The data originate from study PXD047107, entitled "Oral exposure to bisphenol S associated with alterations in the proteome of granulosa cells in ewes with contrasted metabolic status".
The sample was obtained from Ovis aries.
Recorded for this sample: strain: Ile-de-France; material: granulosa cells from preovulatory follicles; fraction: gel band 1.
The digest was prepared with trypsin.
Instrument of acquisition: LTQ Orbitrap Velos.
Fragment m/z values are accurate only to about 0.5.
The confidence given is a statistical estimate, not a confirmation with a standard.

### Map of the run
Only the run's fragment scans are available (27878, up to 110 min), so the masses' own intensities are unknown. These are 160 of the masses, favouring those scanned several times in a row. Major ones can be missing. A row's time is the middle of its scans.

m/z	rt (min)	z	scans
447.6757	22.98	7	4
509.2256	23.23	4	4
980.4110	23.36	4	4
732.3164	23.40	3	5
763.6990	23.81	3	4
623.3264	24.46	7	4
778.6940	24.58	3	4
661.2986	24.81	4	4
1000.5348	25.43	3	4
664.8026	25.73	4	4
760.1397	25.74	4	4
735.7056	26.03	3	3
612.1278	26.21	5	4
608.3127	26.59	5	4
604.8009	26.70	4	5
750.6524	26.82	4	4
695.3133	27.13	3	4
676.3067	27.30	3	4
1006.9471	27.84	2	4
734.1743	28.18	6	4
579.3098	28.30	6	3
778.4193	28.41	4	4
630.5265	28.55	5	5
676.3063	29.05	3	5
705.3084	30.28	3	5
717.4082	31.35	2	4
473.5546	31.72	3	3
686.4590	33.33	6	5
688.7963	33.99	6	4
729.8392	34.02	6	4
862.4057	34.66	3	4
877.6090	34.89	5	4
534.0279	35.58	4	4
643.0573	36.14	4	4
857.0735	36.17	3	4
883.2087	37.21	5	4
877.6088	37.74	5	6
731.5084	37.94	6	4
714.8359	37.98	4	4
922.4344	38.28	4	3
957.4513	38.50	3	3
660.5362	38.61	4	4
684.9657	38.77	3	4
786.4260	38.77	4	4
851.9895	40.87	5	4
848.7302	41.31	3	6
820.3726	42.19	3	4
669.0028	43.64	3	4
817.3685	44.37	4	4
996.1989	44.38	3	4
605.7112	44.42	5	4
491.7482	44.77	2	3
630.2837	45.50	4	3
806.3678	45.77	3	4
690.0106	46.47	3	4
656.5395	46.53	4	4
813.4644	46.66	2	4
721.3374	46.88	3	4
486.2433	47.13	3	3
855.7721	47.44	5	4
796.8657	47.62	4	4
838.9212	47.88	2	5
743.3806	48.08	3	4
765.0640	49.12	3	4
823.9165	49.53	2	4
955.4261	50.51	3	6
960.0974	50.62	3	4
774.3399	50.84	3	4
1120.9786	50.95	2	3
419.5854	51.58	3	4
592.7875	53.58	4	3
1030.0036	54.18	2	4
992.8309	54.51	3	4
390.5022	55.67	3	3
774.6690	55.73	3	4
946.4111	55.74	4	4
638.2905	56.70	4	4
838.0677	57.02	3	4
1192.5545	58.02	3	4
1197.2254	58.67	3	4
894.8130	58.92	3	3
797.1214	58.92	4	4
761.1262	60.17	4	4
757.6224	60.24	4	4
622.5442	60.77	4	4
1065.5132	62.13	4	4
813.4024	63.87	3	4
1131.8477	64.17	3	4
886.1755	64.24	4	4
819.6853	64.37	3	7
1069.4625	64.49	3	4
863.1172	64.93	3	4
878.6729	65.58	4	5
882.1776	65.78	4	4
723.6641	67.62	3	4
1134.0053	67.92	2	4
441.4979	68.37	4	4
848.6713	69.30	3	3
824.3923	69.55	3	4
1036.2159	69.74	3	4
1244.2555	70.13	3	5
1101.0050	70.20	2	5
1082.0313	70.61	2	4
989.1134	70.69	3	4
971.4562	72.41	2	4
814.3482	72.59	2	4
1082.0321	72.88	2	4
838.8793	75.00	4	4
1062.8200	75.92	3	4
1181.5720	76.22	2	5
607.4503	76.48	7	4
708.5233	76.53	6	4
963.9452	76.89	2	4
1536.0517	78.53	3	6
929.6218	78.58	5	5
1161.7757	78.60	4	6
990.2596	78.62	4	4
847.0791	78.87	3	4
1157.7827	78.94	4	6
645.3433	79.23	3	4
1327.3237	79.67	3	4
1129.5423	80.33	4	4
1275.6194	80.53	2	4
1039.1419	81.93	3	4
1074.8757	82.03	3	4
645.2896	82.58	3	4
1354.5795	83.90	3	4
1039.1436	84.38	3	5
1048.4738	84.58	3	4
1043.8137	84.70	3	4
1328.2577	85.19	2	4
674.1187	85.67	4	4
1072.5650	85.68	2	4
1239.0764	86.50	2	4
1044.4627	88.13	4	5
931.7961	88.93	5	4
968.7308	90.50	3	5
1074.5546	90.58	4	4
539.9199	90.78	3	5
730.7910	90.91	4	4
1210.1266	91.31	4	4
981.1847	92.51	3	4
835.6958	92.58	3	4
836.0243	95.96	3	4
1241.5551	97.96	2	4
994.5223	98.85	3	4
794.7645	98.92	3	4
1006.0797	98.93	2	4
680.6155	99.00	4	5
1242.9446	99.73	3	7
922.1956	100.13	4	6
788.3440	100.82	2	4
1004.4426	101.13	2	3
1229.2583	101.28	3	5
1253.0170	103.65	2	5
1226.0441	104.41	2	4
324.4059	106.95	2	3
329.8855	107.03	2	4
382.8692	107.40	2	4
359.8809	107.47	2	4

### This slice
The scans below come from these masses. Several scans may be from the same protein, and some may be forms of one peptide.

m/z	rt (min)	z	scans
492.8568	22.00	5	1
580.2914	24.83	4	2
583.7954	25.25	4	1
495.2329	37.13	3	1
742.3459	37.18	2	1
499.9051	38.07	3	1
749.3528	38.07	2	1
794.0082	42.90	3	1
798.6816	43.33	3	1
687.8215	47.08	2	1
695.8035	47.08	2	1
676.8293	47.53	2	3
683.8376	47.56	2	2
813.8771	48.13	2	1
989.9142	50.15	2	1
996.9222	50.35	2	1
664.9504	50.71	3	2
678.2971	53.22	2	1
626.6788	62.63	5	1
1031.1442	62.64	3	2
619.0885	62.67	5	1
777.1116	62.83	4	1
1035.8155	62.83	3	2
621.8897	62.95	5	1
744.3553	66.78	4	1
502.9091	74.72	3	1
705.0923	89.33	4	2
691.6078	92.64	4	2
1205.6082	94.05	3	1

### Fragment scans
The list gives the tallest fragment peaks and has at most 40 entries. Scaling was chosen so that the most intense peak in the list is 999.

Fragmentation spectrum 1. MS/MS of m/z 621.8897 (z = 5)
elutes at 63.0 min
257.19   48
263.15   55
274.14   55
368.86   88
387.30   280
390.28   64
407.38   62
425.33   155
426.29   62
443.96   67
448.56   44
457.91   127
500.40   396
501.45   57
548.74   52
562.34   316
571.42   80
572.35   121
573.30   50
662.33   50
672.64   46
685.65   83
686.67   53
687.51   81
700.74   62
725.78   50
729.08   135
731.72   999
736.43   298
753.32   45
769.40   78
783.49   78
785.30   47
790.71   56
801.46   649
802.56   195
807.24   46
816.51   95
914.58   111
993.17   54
Fragment ions: y6(2+) 368.86 | y3 390.28 | b4-H2O 407.38 | b4 425.33 | b4 13C 426.29 | b8(2+) 457.91 | y5 562.34 | b5 572.35 | b5 13C 573.30 | y11(2+) 685.65 | b6 687.51 | y18(3+) 731.72 | y6 736.43 | b7-H2O 783.49 | b7 801.46 | b7 13C 802.56 | b8 914.58
Interpretation: HSTVFDNLPNPDDRKDYELLC[Propionamide]GDNTR
How sure: 40%

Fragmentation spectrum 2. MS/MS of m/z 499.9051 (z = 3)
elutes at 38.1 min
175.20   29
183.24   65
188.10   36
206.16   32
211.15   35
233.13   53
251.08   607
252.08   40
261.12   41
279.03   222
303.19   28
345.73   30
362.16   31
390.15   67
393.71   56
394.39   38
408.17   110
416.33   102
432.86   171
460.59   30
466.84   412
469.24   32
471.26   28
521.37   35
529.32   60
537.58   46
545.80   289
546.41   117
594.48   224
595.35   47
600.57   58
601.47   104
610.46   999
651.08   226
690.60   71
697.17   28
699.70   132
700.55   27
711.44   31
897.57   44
Fragment ions: a2 251.08 | b2 279.03 | y2 303.19 | y6(2+) 345.73 | b3-H2O 390.15 | b3 408.17 | y7(2+) 432.86 | b4 521.37 | y9(2+) 545.80 | y10-H2O(2+) 601.47 | y10(2+) 610.46
Interpretation: DYELLC[Propionamide]GDNTRK
How sure: 90%

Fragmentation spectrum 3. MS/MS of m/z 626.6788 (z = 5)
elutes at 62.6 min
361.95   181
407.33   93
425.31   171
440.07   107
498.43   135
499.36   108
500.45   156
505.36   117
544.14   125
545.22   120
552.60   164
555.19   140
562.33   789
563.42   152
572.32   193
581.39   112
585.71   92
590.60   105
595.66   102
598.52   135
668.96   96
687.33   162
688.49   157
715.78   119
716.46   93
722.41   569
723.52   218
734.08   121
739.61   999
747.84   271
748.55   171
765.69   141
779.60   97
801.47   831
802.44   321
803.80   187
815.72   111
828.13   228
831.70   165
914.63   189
Fragment ions: y6(2+) 361.95 | b4-H2O 407.33 | b4 425.31 | y4 505.36 | y5 562.33 | b5 572.32 | b6 687.33 | y6 722.41 | y6 13C 723.52 | y18(3+) 739.61 | b7 801.47 | b7 13C 802.44
Interpretation: HSTVFDNLPNPDDRKDYELLC[Carbamidomethyl]GDNTR + a calcium ion in place of two protons (+37.947 Da) (site open)
How sure: 40%

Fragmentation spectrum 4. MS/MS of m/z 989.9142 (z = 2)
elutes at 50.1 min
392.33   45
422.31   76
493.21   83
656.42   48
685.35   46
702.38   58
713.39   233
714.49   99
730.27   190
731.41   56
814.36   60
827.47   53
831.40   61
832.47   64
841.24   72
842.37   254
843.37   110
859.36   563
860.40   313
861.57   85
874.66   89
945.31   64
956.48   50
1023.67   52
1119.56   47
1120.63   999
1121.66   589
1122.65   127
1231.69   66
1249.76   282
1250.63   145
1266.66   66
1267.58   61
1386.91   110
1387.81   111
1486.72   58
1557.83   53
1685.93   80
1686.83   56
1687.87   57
Fragment ions: b3 392.33 | y4 422.31 | y5 493.21 | y6 656.42 | a6 702.38 | y7 713.39 | y7 13C 714.49 | b6 730.27 | b6 13C 731.41 | a7 831.40 | b7-H2O 841.24 | b7-NH3 842.37 | b7-NH3 13C 843.37 | b7 859.36 | y15(2+) 874.66 | b8 956.48 | y9 1023.67 | b9 1119.56 | y10 1120.63 | y10 13C 1121.66 | y11-H2O 1231.69 | y11 1249.76 | y11 13C 1250.63 | b10 1266.66 | b10 13C 1267.58 | y12 1386.91 | y12 13C 1387.81 | b12 1486.72 | b13 1557.83 | b15 1685.93 | b15 13C 1686.83
Interpretation: C[Carbamidomethyl]AC[Carbamidomethyl]SNHEPYFGYAGAFK
How sure: 99%

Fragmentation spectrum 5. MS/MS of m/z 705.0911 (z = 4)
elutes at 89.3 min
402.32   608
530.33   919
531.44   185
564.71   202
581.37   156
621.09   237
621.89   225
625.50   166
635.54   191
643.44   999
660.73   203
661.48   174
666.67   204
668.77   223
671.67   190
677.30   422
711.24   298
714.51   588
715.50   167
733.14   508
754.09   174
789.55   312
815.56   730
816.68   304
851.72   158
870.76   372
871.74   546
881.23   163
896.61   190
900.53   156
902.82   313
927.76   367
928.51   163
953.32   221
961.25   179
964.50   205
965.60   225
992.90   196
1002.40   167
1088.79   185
Fragment ions: y3 402.32 | y4 530.33 | y4 13C 531.44 | b10(2+) 621.09 | y5-H2O 625.50 | y5 643.44 | b11(2+) 677.30 | y6 714.51 | y6 13C 715.50 | y12(2+) 733.14 | y13(2+) 789.55 | y7 815.56 | y7 13C 816.68 | b14(2+) or y14(2+) 870.76 | y8-H2O 896.61 | y15(2+) 927.76 | b8 964.50 | b16(2+) 1002.40
Interpretation: IPSKM[Oxidation]DFELYLGYEYVTALQNLR with a calcium ion in place of two protons (+37.947 Da) (unlocalised)
How sure: 40%

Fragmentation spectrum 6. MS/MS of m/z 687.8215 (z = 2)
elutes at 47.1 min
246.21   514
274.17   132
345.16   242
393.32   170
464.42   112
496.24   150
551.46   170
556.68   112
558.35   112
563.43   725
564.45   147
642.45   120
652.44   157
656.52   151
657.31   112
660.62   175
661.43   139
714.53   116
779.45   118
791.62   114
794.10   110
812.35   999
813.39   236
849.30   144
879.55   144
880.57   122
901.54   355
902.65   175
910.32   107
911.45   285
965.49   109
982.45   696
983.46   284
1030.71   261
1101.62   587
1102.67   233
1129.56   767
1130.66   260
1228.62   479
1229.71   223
Fragment ions: y2 or a2 246.21 | b2 274.17 | b3 345.16 | y3 393.32 | y4 464.42 | y11(2+) 551.46 | y5 563.43 | y5 13C 564.45 | b8 812.35 | b8 13C 813.39 | y9 901.54 | y9 13C 902.65 | b9 911.45 | b10 982.45 | b10 13C 983.46 | y10 1030.71 | y11 1101.62 | y11 13C 1102.67 | b11 1129.56 | b11 13C 1130.66 | b12 1228.62 | b12 13C 1229.71
Interpretation: C[Carbamidomethyl]LAEGSGDVAFVK with a sodium ion in place of a proton (+21.982 Da) (unlocalised)
How sure: 90%

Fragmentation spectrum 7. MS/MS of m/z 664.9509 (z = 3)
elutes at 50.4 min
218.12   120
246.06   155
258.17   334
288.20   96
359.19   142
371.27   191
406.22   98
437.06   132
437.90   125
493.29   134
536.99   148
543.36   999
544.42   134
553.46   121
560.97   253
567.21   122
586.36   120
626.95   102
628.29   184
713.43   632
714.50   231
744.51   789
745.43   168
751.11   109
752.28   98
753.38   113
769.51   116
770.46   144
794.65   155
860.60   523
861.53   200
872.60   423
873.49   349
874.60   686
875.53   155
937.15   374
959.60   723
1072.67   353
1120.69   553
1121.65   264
Compared with scan 4, this peptide measures about 14.02 Da heavier. Shared peaks include scan 4's y7, y10 and y15(2+). Moved by the same mass: scan 4's b3 to 406.22, b6 to 744.51.
Fragment ions: a2 218.12 | b2 246.06 | b3 406.22 | b4 or y5 493.29 | y10(2+) 560.97 | b9(2+) 567.21 | y7 713.43 | y7 13C 714.50 | b6 744.51 | b6 13C 745.43 | b12(2+) or y13(2+) 751.11 | y14(2+) 794.65 | y8 860.60 | y8 13C 861.53 | y15(2+) 874.60 | y10 1120.69 | y10 13C 1121.65
Interpretation: C[Propionamide]AC[Carbamidomethyl]SNHEPYFGYAGAFK
How sure: 75%

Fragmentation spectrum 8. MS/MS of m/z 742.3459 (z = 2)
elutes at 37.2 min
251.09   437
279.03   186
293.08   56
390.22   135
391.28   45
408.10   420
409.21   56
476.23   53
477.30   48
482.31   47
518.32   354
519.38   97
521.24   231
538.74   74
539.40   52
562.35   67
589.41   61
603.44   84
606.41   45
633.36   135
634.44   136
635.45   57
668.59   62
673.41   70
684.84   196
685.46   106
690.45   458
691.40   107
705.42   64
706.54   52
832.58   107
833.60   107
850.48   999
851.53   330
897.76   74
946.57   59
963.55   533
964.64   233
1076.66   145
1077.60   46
Relative to scan 2, this peptide measures about 14.02 Da lighter. The peaks in common include that scan's b2, b3 and b4. Moved by the same mass, divided by the ion's charge: that scan's y10(2+) to 603.44.
Fragment ions: a2 251.09 | b2 279.03 | b3-H2O 390.22 | b3-H2O 13C 391.28 | b3 408.10 | b3 13C 409.21 | y8(2+) 482.31 | y4 518.32 | y4 13C 519.38 | b4 521.24 | y10(2+) 603.44 | a5 606.41 | y5 633.36 | b5 634.44 | b5 13C 635.45 | y6-NH3 673.41 | y11(2+) 684.84 | y6 690.45 | y6 13C 691.40 | y7 850.48 | y8-NH3 946.57 | y8 963.55 | y8 13C 964.64 | y9 1076.66 | y9 13C 1077.60
Interpretation: DYELLC[Carbamidomethyl]GDNTRK
How sure: 99%

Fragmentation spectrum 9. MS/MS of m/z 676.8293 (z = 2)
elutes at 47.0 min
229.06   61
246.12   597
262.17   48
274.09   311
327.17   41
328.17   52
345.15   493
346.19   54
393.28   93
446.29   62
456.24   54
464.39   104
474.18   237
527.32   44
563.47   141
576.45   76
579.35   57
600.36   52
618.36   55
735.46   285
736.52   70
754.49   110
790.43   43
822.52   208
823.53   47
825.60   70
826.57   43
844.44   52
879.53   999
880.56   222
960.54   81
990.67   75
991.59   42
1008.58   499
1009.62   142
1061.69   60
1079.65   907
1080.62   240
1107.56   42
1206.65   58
Compared with scan 6, the neutral mass is about 21.98 Da lighter. Shared peaks include that scan's b2, b3, y3, y4 and y5. Moved by the same mass: scan 6's b8 to 790.43, b10 to 960.54, b11 to 1107.56, b12 to 1206.65, y9 to 879.53.
Fragment ions: a2 or y2 246.12 | b2 274.09 | b3-H2O 327.17 | b3-NH3 328.17 | b3 345.15 | y3 393.28 | b4-H2O 456.24 | y4 464.39 | b4 474.18 | y5 563.47 | b6-H2O 600.36 | b6 618.36 | y7 735.46 | y7 13C 736.52 | b8 790.43 | y8 822.52 | y8 13C 823.53 | y9 879.53 | y9 13C 880.56 | b10 960.54 | y10-H2O 990.67 | y10 1008.58 | y10 13C 1009.62 | y11-H2O 1061.69 | y11 1079.65 | y11 13C 1080.62 | b11 1107.56 | b12 1206.65
Interpretation: C[Carbamidomethyl]LAEGSGDVAFVK
How sure: 99%

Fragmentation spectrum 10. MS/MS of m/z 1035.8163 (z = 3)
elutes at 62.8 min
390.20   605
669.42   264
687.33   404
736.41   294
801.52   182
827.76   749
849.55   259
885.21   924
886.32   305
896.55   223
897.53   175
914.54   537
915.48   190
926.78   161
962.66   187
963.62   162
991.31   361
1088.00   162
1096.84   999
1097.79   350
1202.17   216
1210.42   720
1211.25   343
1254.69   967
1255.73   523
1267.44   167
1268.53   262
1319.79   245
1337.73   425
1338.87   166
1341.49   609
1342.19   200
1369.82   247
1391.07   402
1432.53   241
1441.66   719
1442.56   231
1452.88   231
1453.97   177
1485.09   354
Fragment ions: y3 390.20 | b6-H2O or b12(2+) 669.42 | b6 687.33 | y6 736.41 | b7 801.52 | y13(2+) 827.76 | y7 849.55 | y14(2+) 885.21 | b8-H2O 896.55 | b8 914.54 | b8 13C 915.48 | b16(2+) 926.78 | y8 962.66 | y16(2+) 991.31 | y18(2+) 1096.84 | y20(2+) 1210.42 | y10 1254.69 | y10 13C 1255.73 | y21(2+) 1267.44 | b12-H2O 1319.79 | b12 1337.73 | b12 13C 1338.87 | y22(2+) 1341.49 | y11 1369.82 | y23(2+) 1391.07 | y24(2+) 1441.66 | b13 1452.88 | b13 13C 1453.97 | y25(2+) 1485.09
Interpretation: HSTVFDNLPNPDDRKDYELLC[Propionamide]GDNTR
How sure: 70%

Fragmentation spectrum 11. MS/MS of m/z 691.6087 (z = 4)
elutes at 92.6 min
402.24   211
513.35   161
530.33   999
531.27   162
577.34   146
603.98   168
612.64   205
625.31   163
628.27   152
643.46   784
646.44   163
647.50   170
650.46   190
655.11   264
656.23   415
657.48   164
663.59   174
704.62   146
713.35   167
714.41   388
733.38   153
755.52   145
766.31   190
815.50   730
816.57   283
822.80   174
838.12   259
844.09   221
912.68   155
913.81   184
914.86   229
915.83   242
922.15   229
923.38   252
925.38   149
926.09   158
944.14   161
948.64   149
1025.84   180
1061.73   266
Fragment ions: y3 402.24 | y4 530.33 | y10(2+) or b10-H2O(2+) 603.98 | y5 643.46 | y6 714.41 | y7 815.50 | y7 13C 816.57 | b14(2+) 844.09 | b15(2+) 925.38 | b17(2+) 1025.84
Interpretation: IPSKMDFELYLGYEYVTALQNLR
How sure: 99%

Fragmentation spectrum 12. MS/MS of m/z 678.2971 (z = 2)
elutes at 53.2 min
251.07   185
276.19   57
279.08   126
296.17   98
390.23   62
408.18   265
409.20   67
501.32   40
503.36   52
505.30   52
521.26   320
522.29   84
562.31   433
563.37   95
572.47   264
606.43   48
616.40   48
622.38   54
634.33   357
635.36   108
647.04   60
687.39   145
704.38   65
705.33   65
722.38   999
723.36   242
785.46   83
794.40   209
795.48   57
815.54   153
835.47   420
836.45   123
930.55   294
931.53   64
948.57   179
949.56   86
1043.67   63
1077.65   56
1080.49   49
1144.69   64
Against scan 8, this peptide measures about 128.10 Da lighter. The peaks in common include scan 8's b2, b3, b4 and b5. Shifted by that mass: scan 8's y5 to 505.30 (y4 here), y6 to 562.31 (y5 here), y7 to 722.38 (y6 here), y8 to 835.47 (y7 here), y9 to 948.57 (y8 here).
Fragment ions: a2 251.07 | y2 276.19 | b2 279.08 | b3 408.18 | b3 13C 409.20 | b4-H2O 503.36 | y4 505.30 | b4 521.26 | b4 13C 522.29 | y5 562.31 | y5 13C 563.37 | a5 606.43 | b5-H2O 616.40 | b5 634.33 | b5 13C 635.36 | y6-H2O 704.38 | y6 722.38 | y6 13C 723.36 | b6 794.40 | b6 13C 795.48 | y7 835.47 | y7 13C 836.45 | y8-H2O 930.55 | y8 948.57 | y8 13C 949.56 | y9 1077.65 | b9 1080.49
Interpretation: DYELLC[Carbamidomethyl]GDNTR
How sure: 99%

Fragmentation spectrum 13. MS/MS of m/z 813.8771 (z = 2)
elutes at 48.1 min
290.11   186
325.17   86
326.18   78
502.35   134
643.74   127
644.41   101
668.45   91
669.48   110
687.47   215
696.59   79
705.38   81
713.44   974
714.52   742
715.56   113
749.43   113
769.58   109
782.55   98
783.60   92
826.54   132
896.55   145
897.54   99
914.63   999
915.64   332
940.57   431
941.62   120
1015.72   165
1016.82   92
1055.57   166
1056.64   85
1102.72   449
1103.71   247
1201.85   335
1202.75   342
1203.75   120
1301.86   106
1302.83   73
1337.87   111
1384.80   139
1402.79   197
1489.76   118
Fragment ions: y4 502.35 | b6-H2O or b12(2+) 669.48 | b6 687.47 | y6-NH3 696.59 | y6 713.44 | y7 826.54 | b8-H2O 896.55 | b8 914.63 | b8 13C 915.64 | y8 940.57 | y8 13C 941.62 | y9 1055.57 | y9 13C 1056.64 | y10 1202.75 | y10 13C 1203.75 | y11 1301.86 | y11 13C 1302.83 | b12 1337.87 | y12-H2O 1384.80 | y12 1402.79 | y13 1489.76
Interpretation: HSTVFDNLPNPDDR
How sure: 99%

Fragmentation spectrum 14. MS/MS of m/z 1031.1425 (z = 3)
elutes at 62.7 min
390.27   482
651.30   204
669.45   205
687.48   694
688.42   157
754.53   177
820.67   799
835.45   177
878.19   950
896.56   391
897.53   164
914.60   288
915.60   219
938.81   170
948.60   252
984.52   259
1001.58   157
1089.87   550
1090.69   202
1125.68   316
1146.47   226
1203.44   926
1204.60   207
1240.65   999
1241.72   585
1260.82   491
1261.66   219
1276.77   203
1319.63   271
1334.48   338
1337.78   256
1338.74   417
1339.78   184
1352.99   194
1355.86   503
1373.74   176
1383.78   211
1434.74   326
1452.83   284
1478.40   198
Relative to scan 13, this peptide measures about 1464.67 Da heavier. The peaks in common include that scan's b6, b8 and b12.
Fragment ions: y3 390.27 | b6-H2O or b12(2+) 669.45 | b6 687.48 | b6 13C 688.42 | y13(2+) 820.67 | y7 835.45 | y14(2+) 878.19 | b8-H2O 896.56 | b8 914.60 | y8 948.60 | y18(2+) 1089.87 | b10 1125.68 | y19(2+) 1146.47 | y20(2+) 1203.44 | y10 1240.65 | y10 13C 1241.72 | y21(2+) 1260.82 | y22(2+) 1334.48 | b12 1337.78 | y11-NH3 1338.74 | y11-NH3 13C 1339.78 | y11 1355.86 | y23(2+) 1383.78 | b13 1452.83
Interpretation: HSTVFDNLPNPDDRKDYELLC[Carbamidomethyl]GDNTR
How sure: 99%

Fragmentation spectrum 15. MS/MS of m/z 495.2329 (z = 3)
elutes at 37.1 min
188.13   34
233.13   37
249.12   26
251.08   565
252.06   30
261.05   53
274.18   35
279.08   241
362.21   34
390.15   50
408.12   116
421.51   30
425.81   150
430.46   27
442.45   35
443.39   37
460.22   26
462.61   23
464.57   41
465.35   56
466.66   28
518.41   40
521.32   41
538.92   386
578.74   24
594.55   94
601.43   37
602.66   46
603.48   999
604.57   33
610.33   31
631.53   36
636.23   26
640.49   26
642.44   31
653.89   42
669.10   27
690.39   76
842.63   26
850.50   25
The same neutral mass as scan 8, in a different charge state and at about the same time. The peaks in common include that scan's b2, b3, b4, y4, y6, y7 and y10(2+).
Fragment ions: a2 251.08 | b2 279.08 | b3-H2O 390.15 | b3 408.12 | y7(2+) 425.81 | y4 518.41 | b4 521.32 | y9(2+) 538.92 | y10-H2O(2+) 594.55 | y10(2+) 603.48 | y6 690.39 | y7 850.50
Interpretation: DYELLC[Carbamidomethyl]GDNTRK
How sure: 99%

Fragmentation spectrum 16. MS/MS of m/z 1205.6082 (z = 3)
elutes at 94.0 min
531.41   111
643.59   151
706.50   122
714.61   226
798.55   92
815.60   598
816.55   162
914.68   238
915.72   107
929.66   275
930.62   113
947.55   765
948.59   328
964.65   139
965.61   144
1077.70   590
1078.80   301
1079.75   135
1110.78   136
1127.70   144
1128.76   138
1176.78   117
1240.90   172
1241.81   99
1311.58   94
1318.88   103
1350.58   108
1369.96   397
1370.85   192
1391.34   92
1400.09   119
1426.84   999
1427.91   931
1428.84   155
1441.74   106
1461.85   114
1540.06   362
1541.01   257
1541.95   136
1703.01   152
Fragment ions: y5 643.59 | b7 706.50 | y6 714.61 | y7-NH3 798.55 | y7 815.60 | y8 914.68 | y8 13C 915.72 | b9-H2O 929.66 | b9 947.55 | b9 13C 948.59 | y9 1077.70 | y9 13C 1078.80 | b23(2+) 1350.58 | y11 1369.96 | y11 13C 1370.85 | b24(2+) 1400.09 | y12 1426.84 | y12 13C 1427.91 | y13 1540.06 | y13 13C 1541.01 | y14 1703.01
Interpretation: DSADGFLKIPSKM[Oxidation]DFELYLGYEYVTALQNLR picked at isotope +2
How sure: 85%

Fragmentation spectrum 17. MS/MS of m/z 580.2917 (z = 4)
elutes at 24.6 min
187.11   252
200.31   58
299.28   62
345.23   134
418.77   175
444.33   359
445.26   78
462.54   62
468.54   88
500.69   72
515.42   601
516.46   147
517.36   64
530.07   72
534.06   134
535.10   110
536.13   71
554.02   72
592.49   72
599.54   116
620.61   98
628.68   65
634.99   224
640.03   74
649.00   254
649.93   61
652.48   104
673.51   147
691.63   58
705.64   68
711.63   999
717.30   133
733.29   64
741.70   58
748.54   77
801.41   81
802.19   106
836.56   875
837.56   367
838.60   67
Fragment ions: b2 187.11 | y3 345.23 | y8(2+) 418.77 | y4 444.33 | y4 13C 445.26 | y9(2+) 468.54 | y5 515.42 | y5 13C 516.46 | y17(3+) 634.99 | y6 652.48 | y19(3+) 711.63 | b6 717.30 | y15(2+) 801.41 | y8 836.56 | y8 13C 837.56
Interpretation: SVDDYHGC[Carbamidomethyl]HLAKVPSHAVVAR
How sure: 99%

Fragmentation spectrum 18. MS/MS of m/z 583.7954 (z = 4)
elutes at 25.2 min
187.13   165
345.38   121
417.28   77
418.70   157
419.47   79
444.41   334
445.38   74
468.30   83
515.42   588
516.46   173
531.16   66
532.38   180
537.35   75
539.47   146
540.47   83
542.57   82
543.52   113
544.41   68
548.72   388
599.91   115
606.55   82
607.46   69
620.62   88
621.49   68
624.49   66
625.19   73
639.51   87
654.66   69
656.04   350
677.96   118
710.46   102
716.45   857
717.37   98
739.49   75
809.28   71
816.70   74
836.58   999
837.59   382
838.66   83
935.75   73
Compared with scan 17, this peptide measures about 14.01 Da heavier. The peaks in common include that scan's b2, y3, y4, y5, y8 and y9(2+). Shifted by that mass, divided by the ion's charge: scan 17's y17(3+) to 639.51, y19(3+) to 716.45.
Fragment ions: b2 187.13 | y3 345.38 | b4 417.28 | y4 444.41 | y4 13C 445.38 | y9(2+) 468.30 | y5 515.42 | y5 13C 516.46 | y10(2+) 532.38 | y15(3+) 539.47 | b9(2+) 543.52 | b10(2+) 599.91 | y12(2+) 624.49 | y17(3+) 639.51 | y18(3+) 677.96 | y19(3+) 716.45 | y7 739.49 | y8 836.58 | y8 13C 837.59 | y9 935.75
Interpretation: SVDDYHGC[Propionamide]HLAKVPSHAVVAR
How sure: 70%

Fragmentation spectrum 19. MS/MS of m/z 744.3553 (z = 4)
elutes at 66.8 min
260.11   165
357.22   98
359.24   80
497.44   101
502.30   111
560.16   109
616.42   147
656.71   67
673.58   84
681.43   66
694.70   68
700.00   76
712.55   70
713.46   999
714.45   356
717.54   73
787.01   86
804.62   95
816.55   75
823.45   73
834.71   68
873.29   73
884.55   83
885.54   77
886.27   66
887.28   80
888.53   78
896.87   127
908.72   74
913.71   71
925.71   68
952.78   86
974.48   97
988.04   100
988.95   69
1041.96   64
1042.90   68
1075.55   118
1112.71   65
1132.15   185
Fragment ions: y6(2+) 357.22 | b3 359.24 | y4 502.30 | y5 616.42 | y6 713.46 | y6 13C 714.45 | b15(2+) 787.01 | b17(2+) 887.28 | y25(3+) 896.87 | b10 974.48
Interpretation: C[Propionamide]LAEGSGDVAFVKHSTVFDNLPNPDDR
How sure: 35%

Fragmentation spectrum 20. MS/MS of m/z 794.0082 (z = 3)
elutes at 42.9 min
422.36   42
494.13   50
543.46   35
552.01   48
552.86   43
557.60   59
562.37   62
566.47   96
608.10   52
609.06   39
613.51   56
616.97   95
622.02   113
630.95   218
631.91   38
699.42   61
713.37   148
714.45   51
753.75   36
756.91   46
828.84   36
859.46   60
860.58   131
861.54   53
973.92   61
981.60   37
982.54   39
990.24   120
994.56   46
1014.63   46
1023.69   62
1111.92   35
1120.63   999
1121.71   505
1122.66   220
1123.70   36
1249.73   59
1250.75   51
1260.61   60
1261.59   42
Against scan 4, the neutral mass is about 401.19 Da heavier. Recurring here: that scan's y4, y7, y9, y10 and y11. Shifted by that mass: that scan's b7 to 1260.61 (b11 here).
Fragment ions: y4 422.36 | b5 562.37 | b10(2+) 566.47 | b11-H2O(2+) 622.02 | b11(2+) 630.95 | y7 713.37 | y7 13C 714.45 | y8 860.58 | y8 13C 861.54 | y17(2+) 990.24 | b9 994.56 | y9 1023.69 | y10 1120.63 | y10 13C 1121.71 | y11 1249.73 | y11 13C 1250.75 | b11 1260.61 | b11 13C 1261.59
Interpretation: GTDKC[Carbamidomethyl]AC[Carbamidomethyl]SNHEPYFGYAGAFK
How sure: 99%

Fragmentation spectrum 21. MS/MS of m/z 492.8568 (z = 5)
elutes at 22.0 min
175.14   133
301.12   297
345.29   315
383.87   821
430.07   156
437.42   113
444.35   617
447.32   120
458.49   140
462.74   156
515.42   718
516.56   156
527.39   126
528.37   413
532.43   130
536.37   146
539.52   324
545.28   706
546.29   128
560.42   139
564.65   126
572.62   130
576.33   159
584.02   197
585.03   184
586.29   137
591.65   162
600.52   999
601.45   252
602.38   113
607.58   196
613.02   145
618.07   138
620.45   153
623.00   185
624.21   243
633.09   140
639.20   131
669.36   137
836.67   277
Fragment ions: none
Interpretation: no reliable match

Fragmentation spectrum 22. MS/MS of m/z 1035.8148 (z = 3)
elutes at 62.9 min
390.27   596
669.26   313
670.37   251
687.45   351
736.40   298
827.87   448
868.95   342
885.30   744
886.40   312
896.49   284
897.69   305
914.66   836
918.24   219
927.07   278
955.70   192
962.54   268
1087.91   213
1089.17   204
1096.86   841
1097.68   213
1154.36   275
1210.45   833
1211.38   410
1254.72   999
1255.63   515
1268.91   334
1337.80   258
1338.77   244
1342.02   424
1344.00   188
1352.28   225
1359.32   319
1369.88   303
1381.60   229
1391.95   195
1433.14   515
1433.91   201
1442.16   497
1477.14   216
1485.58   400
Fragment ions: y3 390.27 | b6 687.45 | y6 736.40 | y13(2+) 827.87 | b15(2+) 868.95 | y14(2+) 885.30 | b8-H2O 896.49 | b8 914.66 | y8 962.54 | y18(2+) 1096.86 | y20(2+) 1210.45 | y10 1254.72 | y10 13C 1255.63 | b12 1337.80 | b12 13C 1338.77 | y11 1369.88
Interpretation: HSTVFDNLPNPDDRKDYELLC[Propionamide]GDNTR
How sure: 35%

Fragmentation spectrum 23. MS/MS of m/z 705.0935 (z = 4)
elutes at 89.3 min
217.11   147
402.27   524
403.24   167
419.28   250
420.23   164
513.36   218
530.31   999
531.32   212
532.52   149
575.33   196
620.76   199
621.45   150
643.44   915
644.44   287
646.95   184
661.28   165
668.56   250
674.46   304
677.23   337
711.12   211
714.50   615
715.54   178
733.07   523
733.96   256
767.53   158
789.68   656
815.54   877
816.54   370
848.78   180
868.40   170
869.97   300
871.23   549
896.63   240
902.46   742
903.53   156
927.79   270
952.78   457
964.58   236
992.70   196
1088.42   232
Against scan 11, the neutral mass is about 53.94 Da heavier. The peaks in common include scan 11's y3, y4, y5, y6 and y7. Moved by the same mass, divided by the ion's charge: scan 11's b15(2+) to 952.78.
Fragment ions: y3 402.27 | y3 13C 403.24 | y4-NH3 513.36 | y4 530.31 | y4 13C 531.32 | b10(2+) 620.76 | y5 643.44 | y5 13C 644.44 | b11-H2O(2+) 668.56 | b11(2+) 677.23 | y6 714.50 | y6 13C 715.54 | y12(2+) 733.07 | y13(2+) 789.68 | y7 815.54 | y7 13C 816.54 | y21(3+) 869.97 | y14(2+) or b14(2+) 871.23 | y22(3+) 902.46 | y15(2+) 927.79 | b15(2+) 952.78 | b8 964.58 | b18(2+) 1088.42
Interpretation: IPSKM[Oxidation]DFELYLGYEYVTALQNLR with a potassium ion in place of a proton (+37.956 Da) (unlocalised)
How sure: 85%

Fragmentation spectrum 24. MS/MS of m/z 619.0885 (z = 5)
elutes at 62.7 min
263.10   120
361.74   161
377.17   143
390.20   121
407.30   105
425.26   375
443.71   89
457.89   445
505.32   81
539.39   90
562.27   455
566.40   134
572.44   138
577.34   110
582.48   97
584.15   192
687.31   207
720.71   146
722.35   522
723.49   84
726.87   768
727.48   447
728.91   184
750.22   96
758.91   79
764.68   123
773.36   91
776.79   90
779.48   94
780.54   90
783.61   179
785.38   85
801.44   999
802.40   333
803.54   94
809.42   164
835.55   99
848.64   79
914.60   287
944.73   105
The same neutral mass as scan 14, at another charge and at about the same time. Shared peaks include scan 14's b6, b8, y3 and y7.
Fragment ions: y6(2+) 361.74 | y3 390.20 | b4-H2O 407.30 | b4 425.26 | b8(2+) 457.89 | y4 505.32 | y9(2+) 539.39 | y5 562.27 | b5 572.44 | b6 687.31 | y6 722.35 | y6 13C 723.49 | b13(2+) 726.87 | y19-NH3(3+) 758.91 | y19(3+) 764.68 | a7 773.36 | b7 801.44 | b7 13C 802.40 | y7 835.55 | b8 914.60
Interpretation: HSTVFDNLPNPDDRKDYELLC[Carbamidomethyl]GDNTR
How sure: 90%

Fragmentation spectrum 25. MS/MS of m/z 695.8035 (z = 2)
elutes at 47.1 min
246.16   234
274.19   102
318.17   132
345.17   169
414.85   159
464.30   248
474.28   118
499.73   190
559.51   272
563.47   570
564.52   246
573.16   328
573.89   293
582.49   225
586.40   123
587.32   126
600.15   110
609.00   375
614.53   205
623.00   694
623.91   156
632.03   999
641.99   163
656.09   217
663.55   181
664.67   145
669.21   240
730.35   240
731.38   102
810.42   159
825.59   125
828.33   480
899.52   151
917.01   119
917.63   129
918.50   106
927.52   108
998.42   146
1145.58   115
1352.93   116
Fragment ions: none
Interpretation: unidentified

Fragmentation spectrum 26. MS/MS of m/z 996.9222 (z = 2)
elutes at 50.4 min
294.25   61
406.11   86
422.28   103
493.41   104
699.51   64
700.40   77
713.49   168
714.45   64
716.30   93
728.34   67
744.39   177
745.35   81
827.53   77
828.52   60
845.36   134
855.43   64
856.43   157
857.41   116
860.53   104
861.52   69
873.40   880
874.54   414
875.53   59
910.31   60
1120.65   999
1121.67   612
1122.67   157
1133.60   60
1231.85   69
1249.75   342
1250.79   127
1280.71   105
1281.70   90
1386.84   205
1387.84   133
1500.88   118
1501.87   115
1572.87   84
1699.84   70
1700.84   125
Relative to scan 4, this peptide measures about 14.02 Da heavier. The peaks in common include scan 4's y4, y7, y10, y11 and y12. Shifted by that mass: that scan's b3 to 406.11, b6 to 744.39, b7 to 873.40, b9 to 1133.60, b10 to 1280.71.
Fragment ions: y2 294.25 | b3 406.11 | y4 422.28 | y5 or b4 493.41 | y7 713.49 | y7 13C 714.45 | a6 716.30 | b6 744.39 | b6 13C 745.35 | a7 845.36 | b7-H2O 855.43 | b7-NH3 856.43 | y8 860.53 | y8 13C 861.52 | b7 873.40 | b7 13C 874.54 | y16(2+) 910.31 | y10 1120.65 | y10 13C 1121.67 | b9 1133.60 | y11-H2O 1231.85 | y11 1249.75 | y11 13C 1250.79 | b10 1280.71 | b10 13C 1281.70 | y12 1386.84 | y12 13C 1387.84 | y13 1500.88 | y13 13C 1501.87 | b15 1699.84
Interpretation: C[Propionamide]AC[Carbamidomethyl]SNHEPYFGYAGAFK
How sure: 90%

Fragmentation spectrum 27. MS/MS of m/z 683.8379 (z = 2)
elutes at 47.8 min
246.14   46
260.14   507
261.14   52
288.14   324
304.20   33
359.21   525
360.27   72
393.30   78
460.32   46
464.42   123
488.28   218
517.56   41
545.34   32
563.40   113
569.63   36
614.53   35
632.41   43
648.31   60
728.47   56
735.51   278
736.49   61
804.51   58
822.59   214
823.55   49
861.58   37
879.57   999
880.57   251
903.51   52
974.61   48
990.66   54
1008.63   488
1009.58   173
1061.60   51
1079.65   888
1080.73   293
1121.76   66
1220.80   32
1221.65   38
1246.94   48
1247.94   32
Relative to scan 9, the neutral mass is about 14.02 Da heavier. Shared peaks include scan 9's y3, y4, y5, y7, y8, y9, y10 and y11. Moved by the same mass: that scan's b2 to 288.14, b3 to 359.21, b4 to 488.28, b6 to 632.41, b10 to 974.61.
Fragment ions: y2 246.14 | a2 260.14 | b2 288.14 | b3 359.21 | b3 13C 360.27 | y3 393.30 | a4 460.32 | y4 464.42 | b4 488.28 | b5 545.34 | y5 563.40 | b6 632.41 | y7 735.51 | y7 13C 736.49 | y8 822.59 | y8 13C 823.55 | y9-H2O 861.58 | y9 879.57 | y9 13C 880.57 | b9 903.51 | b10 974.61 | y10-H2O 990.66 | y10 1008.63 | y10 13C 1009.58 | y11-H2O 1061.60 | y11 1079.65 | y11 13C 1080.73 | b11 1121.76 | b12 1220.80
Interpretation: C[Propionamide]LAEGSGDVAFVK
How sure: 75%

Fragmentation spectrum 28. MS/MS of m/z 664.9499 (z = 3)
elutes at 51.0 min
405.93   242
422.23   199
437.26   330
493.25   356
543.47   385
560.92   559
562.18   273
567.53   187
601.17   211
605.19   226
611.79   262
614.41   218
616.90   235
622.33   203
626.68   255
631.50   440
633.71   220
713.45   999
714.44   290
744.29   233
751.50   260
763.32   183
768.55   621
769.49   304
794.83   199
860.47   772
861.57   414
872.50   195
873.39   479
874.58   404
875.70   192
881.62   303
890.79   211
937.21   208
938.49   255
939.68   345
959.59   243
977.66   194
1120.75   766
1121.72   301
The same neutral mass as scan 26, in a different charge state. The peaks in common include that scan's b6, b7, y4, y7, y8 and y10.
Fragment ions: y4 422.23 | b7(2+) 437.26 | b4 493.25 | y10(2+) 560.92 | b9(2+) 567.53 | y7 713.45 | y7 13C 714.44 | b6 744.29 | y14(2+) 794.83 | y8 860.47 | y8 13C 861.57 | b7 873.39 | y10 1120.75 | y10 13C 1121.72
Interpretation: C[Propionamide]AC[Carbamidomethyl]SNHEPYFGYAGAFK
How sure: 75%

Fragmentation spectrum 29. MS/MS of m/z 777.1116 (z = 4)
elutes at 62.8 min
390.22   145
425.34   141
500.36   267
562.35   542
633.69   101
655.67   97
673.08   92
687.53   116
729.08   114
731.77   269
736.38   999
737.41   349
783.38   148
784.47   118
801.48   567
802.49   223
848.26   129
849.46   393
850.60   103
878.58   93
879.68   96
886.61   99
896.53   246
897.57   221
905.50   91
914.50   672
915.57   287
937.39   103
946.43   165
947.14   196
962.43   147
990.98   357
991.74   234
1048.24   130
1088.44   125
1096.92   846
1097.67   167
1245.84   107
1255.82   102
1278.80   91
Fragment ions: y3 390.22 | b4 or y7(2+) 425.34 | y5 562.35 | y18(3+) 731.77 | y6 736.38 | y6 13C 737.41 | b7-H2O 783.38 | b7 801.48 | b7 13C 802.49 | y7 849.46 | y7 13C 850.60 | b8-H2O 896.53 | b8 914.50 | b8 13C 915.57 | y8 962.43 | y16(2+) 990.98 | y17(2+) 1048.24 | y18(2+) 1096.92
Interpretation: HSTVFDNLPNPDDRKDYELLC[Propionamide]GDNTR
How sure: 40%

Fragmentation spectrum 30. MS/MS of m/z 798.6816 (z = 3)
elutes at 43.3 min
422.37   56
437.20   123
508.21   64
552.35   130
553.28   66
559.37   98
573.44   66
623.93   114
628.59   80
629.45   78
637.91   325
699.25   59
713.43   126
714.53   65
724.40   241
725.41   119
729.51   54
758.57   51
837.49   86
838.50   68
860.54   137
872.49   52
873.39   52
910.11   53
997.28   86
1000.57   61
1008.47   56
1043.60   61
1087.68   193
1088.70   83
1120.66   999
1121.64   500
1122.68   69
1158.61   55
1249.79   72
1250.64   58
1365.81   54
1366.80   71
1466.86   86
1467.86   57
Fragment ions: y4 422.37 | b5-NH3 559.37 | b10(2+) 573.44 | b11(2+) 637.91 | y7 713.43 | y7 13C 714.53 | y8 860.54 | y16(2+) 910.11 | y17(2+) 997.28 | b9 1008.47 | y10 1120.66 | y10 13C 1121.64 | y11 1249.79 | y11 13C 1250.64
Interpretation: GTDKC[Propionamide]AC[Carbamidomethyl]SNHEPYFGYAGAFK
How sure: 35%

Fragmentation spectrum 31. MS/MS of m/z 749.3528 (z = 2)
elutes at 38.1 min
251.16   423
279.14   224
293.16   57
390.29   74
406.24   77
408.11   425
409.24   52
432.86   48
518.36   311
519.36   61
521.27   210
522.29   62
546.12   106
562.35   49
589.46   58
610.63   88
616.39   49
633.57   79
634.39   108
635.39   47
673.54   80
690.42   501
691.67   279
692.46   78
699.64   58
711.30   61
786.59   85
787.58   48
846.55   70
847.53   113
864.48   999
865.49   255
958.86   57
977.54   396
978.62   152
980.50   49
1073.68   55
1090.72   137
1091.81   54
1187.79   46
The same neutral mass as scan 2, at another charge and at about the same time. Recurring here: scan 2's b2, b3, b4, y7(2+), y9(2+) and y10(2+).
Fragment ions: a2 251.16 | b2 279.14 | b3-H2O 390.29 | b3 408.11 | b3 13C 409.24 | y7(2+) 432.86 | y4 518.36 | y4 13C 519.36 | b4 521.27 | b4 13C 522.29 | y9(2+) 546.12 | y10(2+) 610.63 | y5 633.57 | b5 634.39 | b5 13C 635.39 | y6 690.42 | y7-H2O 846.55 | b7-H2O or y7-NH3 847.53 | y7 864.48 | y8 977.54 | y8 13C 978.62 | b8 980.50 | y9-NH3 1073.68 | y9 1090.72 | y9 13C 1091.81
Interpretation: DYELLC[Propionamide]GDNTRK
How sure: 90%

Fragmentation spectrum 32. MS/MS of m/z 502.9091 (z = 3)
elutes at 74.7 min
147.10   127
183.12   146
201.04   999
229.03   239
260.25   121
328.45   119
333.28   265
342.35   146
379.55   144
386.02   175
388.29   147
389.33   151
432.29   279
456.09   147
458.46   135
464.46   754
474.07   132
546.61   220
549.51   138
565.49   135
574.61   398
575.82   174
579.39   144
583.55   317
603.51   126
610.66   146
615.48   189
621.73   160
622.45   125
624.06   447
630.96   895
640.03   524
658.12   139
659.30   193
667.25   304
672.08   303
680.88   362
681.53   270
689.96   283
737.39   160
Fragment ions: y1 147.10 | a2 201.04 | b2 229.03 | y2 260.25 | b3 342.35 | b6(2+) 386.02 | y3-H2O or y10(3+) 389.33 | y4 464.46 | y5 579.39 | y10(2+) 583.55 | b11-H2O(2+) 615.48 | b11(2+) 624.06 | y11(2+) 640.03 | b12(2+) 680.88 | y7 737.39
Interpretation: DLLFKDSADGFLK with a calcium ion in place of two protons (+37.947 Da) (unlocalised)
How sure: 90%

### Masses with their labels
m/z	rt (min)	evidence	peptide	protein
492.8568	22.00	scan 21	unknown	-
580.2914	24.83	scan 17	SVDDYHGC[Carbamidomethyl]HLAKVPSHAVVAR	Signal recognition particle receptor subunit beta (A0A836AQP3)
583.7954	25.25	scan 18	SVDDYHGC[Propionamide]HLAKVPSHAVVAR (uncertain)	Signal recognition particle receptor subunit beta (A0A836AQP3), if the peptide is right
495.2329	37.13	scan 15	DYELLC[Carbamidomethyl]GDNTRK	Signal recognition particle receptor subunit beta (A0A836AQP3)
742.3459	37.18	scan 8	DYELLC[Carbamidomethyl]GDNTRK	Signal recognition particle receptor subunit beta (A0A836AQP3)
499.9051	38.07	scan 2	DYELLC[Propionamide]GDNTRK	Signal recognition particle receptor subunit beta (A0A836AQP3)
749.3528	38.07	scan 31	DYELLC[Propionamide]GDNTRK	Signal recognition particle receptor subunit beta (A0A836AQP3)
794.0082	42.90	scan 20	GTDKC[Carbamidomethyl]AC[Carbamidomethyl]SNHEPYFGYAGAFK	Signal recognition particle receptor subunit beta (A0A836AQP3)
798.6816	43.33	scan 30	GTDKC[Propionamide]AC[Carbamidomethyl]SNHEPYFGYAGAFK (only a guess)	Signal recognition particle receptor subunit beta (A0A836AQP3), if the peptide is right
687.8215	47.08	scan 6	C[Carbamidomethyl]LAEGSGDVAFVK and a sodium ion in place of a proton (+21.982 Da), position not fixed by the fragments	Signal recognition particle receptor subunit beta (A0A836AQP3)
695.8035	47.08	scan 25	unknown	-
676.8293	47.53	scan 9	C[Carbamidomethyl]LAEGSGDVAFVK	Signal recognition particle receptor subunit beta (A0A836AQP3)
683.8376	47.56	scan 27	C[Propionamide]LAEGSGDVAFVK (uncertain)	Signal recognition particle receptor subunit beta (A0A836AQP3), if the peptide is right
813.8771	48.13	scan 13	HSTVFDNLPNPDDR	Signal recognition particle receptor subunit beta (A0A836AQP3)
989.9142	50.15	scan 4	C[Carbamidomethyl]AC[Carbamidomethyl]SNHEPYFGYAGAFK	Signal recognition particle receptor subunit beta (A0A836AQP3)
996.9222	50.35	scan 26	C[Propionamide]AC[Carbamidomethyl]SNHEPYFGYAGAFK	Signal recognition particle receptor subunit beta (A0A836AQP3)
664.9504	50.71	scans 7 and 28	C[Propionamide]AC[Carbamidomethyl]SNHEPYFGYAGAFK (uncertain)	Signal recognition particle receptor subunit beta (A0A836AQP3), if the peptide is right
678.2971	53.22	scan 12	DYELLC[Carbamidomethyl]GDNTR	Signal recognition particle receptor subunit beta (A0A836AQP3)
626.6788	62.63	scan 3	HSTVFDNLPNPDDRKDYELLC[Carbamidomethyl]GDNTR, carrying a calcium ion in place of two protons (+37.947 Da) at an undetermined site (only a guess)	Signal recognition particle receptor subunit beta (A0A836AQP3), if the peptide is right
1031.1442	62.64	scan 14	HSTVFDNLPNPDDRKDYELLC[Carbamidomethyl]GDNTR	Signal recognition particle receptor subunit beta (A0A836AQP3)
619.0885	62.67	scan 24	HSTVFDNLPNPDDRKDYELLC[Carbamidomethyl]GDNTR	Signal recognition particle receptor subunit beta (A0A836AQP3)
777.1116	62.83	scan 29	HSTVFDNLPNPDDRKDYELLC[Propionamide]GDNTR (only a guess)	Signal recognition particle receptor subunit beta (A0A836AQP3), if the peptide is right
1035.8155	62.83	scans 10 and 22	HSTVFDNLPNPDDRKDYELLC[Propionamide]GDNTR (uncertain)	Signal recognition particle receptor subunit beta (A0A836AQP3), if the peptide is right
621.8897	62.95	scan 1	HSTVFDNLPNPDDRKDYELLC[Propionamide]GDNTR (only a guess)	Signal recognition particle receptor subunit beta (A0A836AQP3), if the peptide is right
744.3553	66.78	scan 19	C[Propionamide]LAEGSGDVAFVKHSTVFDNLPNPDDR (only a guess)	Signal recognition particle receptor subunit beta (A0A836AQP3), if the peptide is right
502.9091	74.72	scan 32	DLLFKDSADGFLK with a calcium ion in place of two protons (+37.947 Da) (unlocalised)	Signal recognition particle receptor subunit beta (A0A836AQP3)
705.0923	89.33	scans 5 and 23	IPSKM[Oxidation]DFELYLGYEYVTALQNLR and a potassium ion in place of a proton (+37.956 Da), position not fixed by the fragments	Signal recognition particle receptor subunit beta (A0A836AQP3)
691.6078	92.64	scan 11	IPSKMDFELYLGYEYVTALQNLR	Signal recognition particle receptor subunit beta (A0A836AQP3)
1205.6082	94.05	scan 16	DSADGFLKIPSKM[Oxidation]DFELYLGYEYVTALQNLR picked at isotope +2	Signal recognition particle receptor subunit beta (A0A836AQP3)

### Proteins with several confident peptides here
- Scans 2, 4, 6, 8, 9, 11, 12, 13, 14, 15, 16, 17, 20, 23, 24, 26, 31 and 32: 11 peptides of Signal recognition particle receptor subunit beta (JEQ12_001804, A0A836AQP3). These scans cover residues 874-955 and 993-1028 of its 1662 residues. Scans 1, 3, 5, 7, 10, 18, 19, 22, 27, 28, 29 and 30 may belong here too.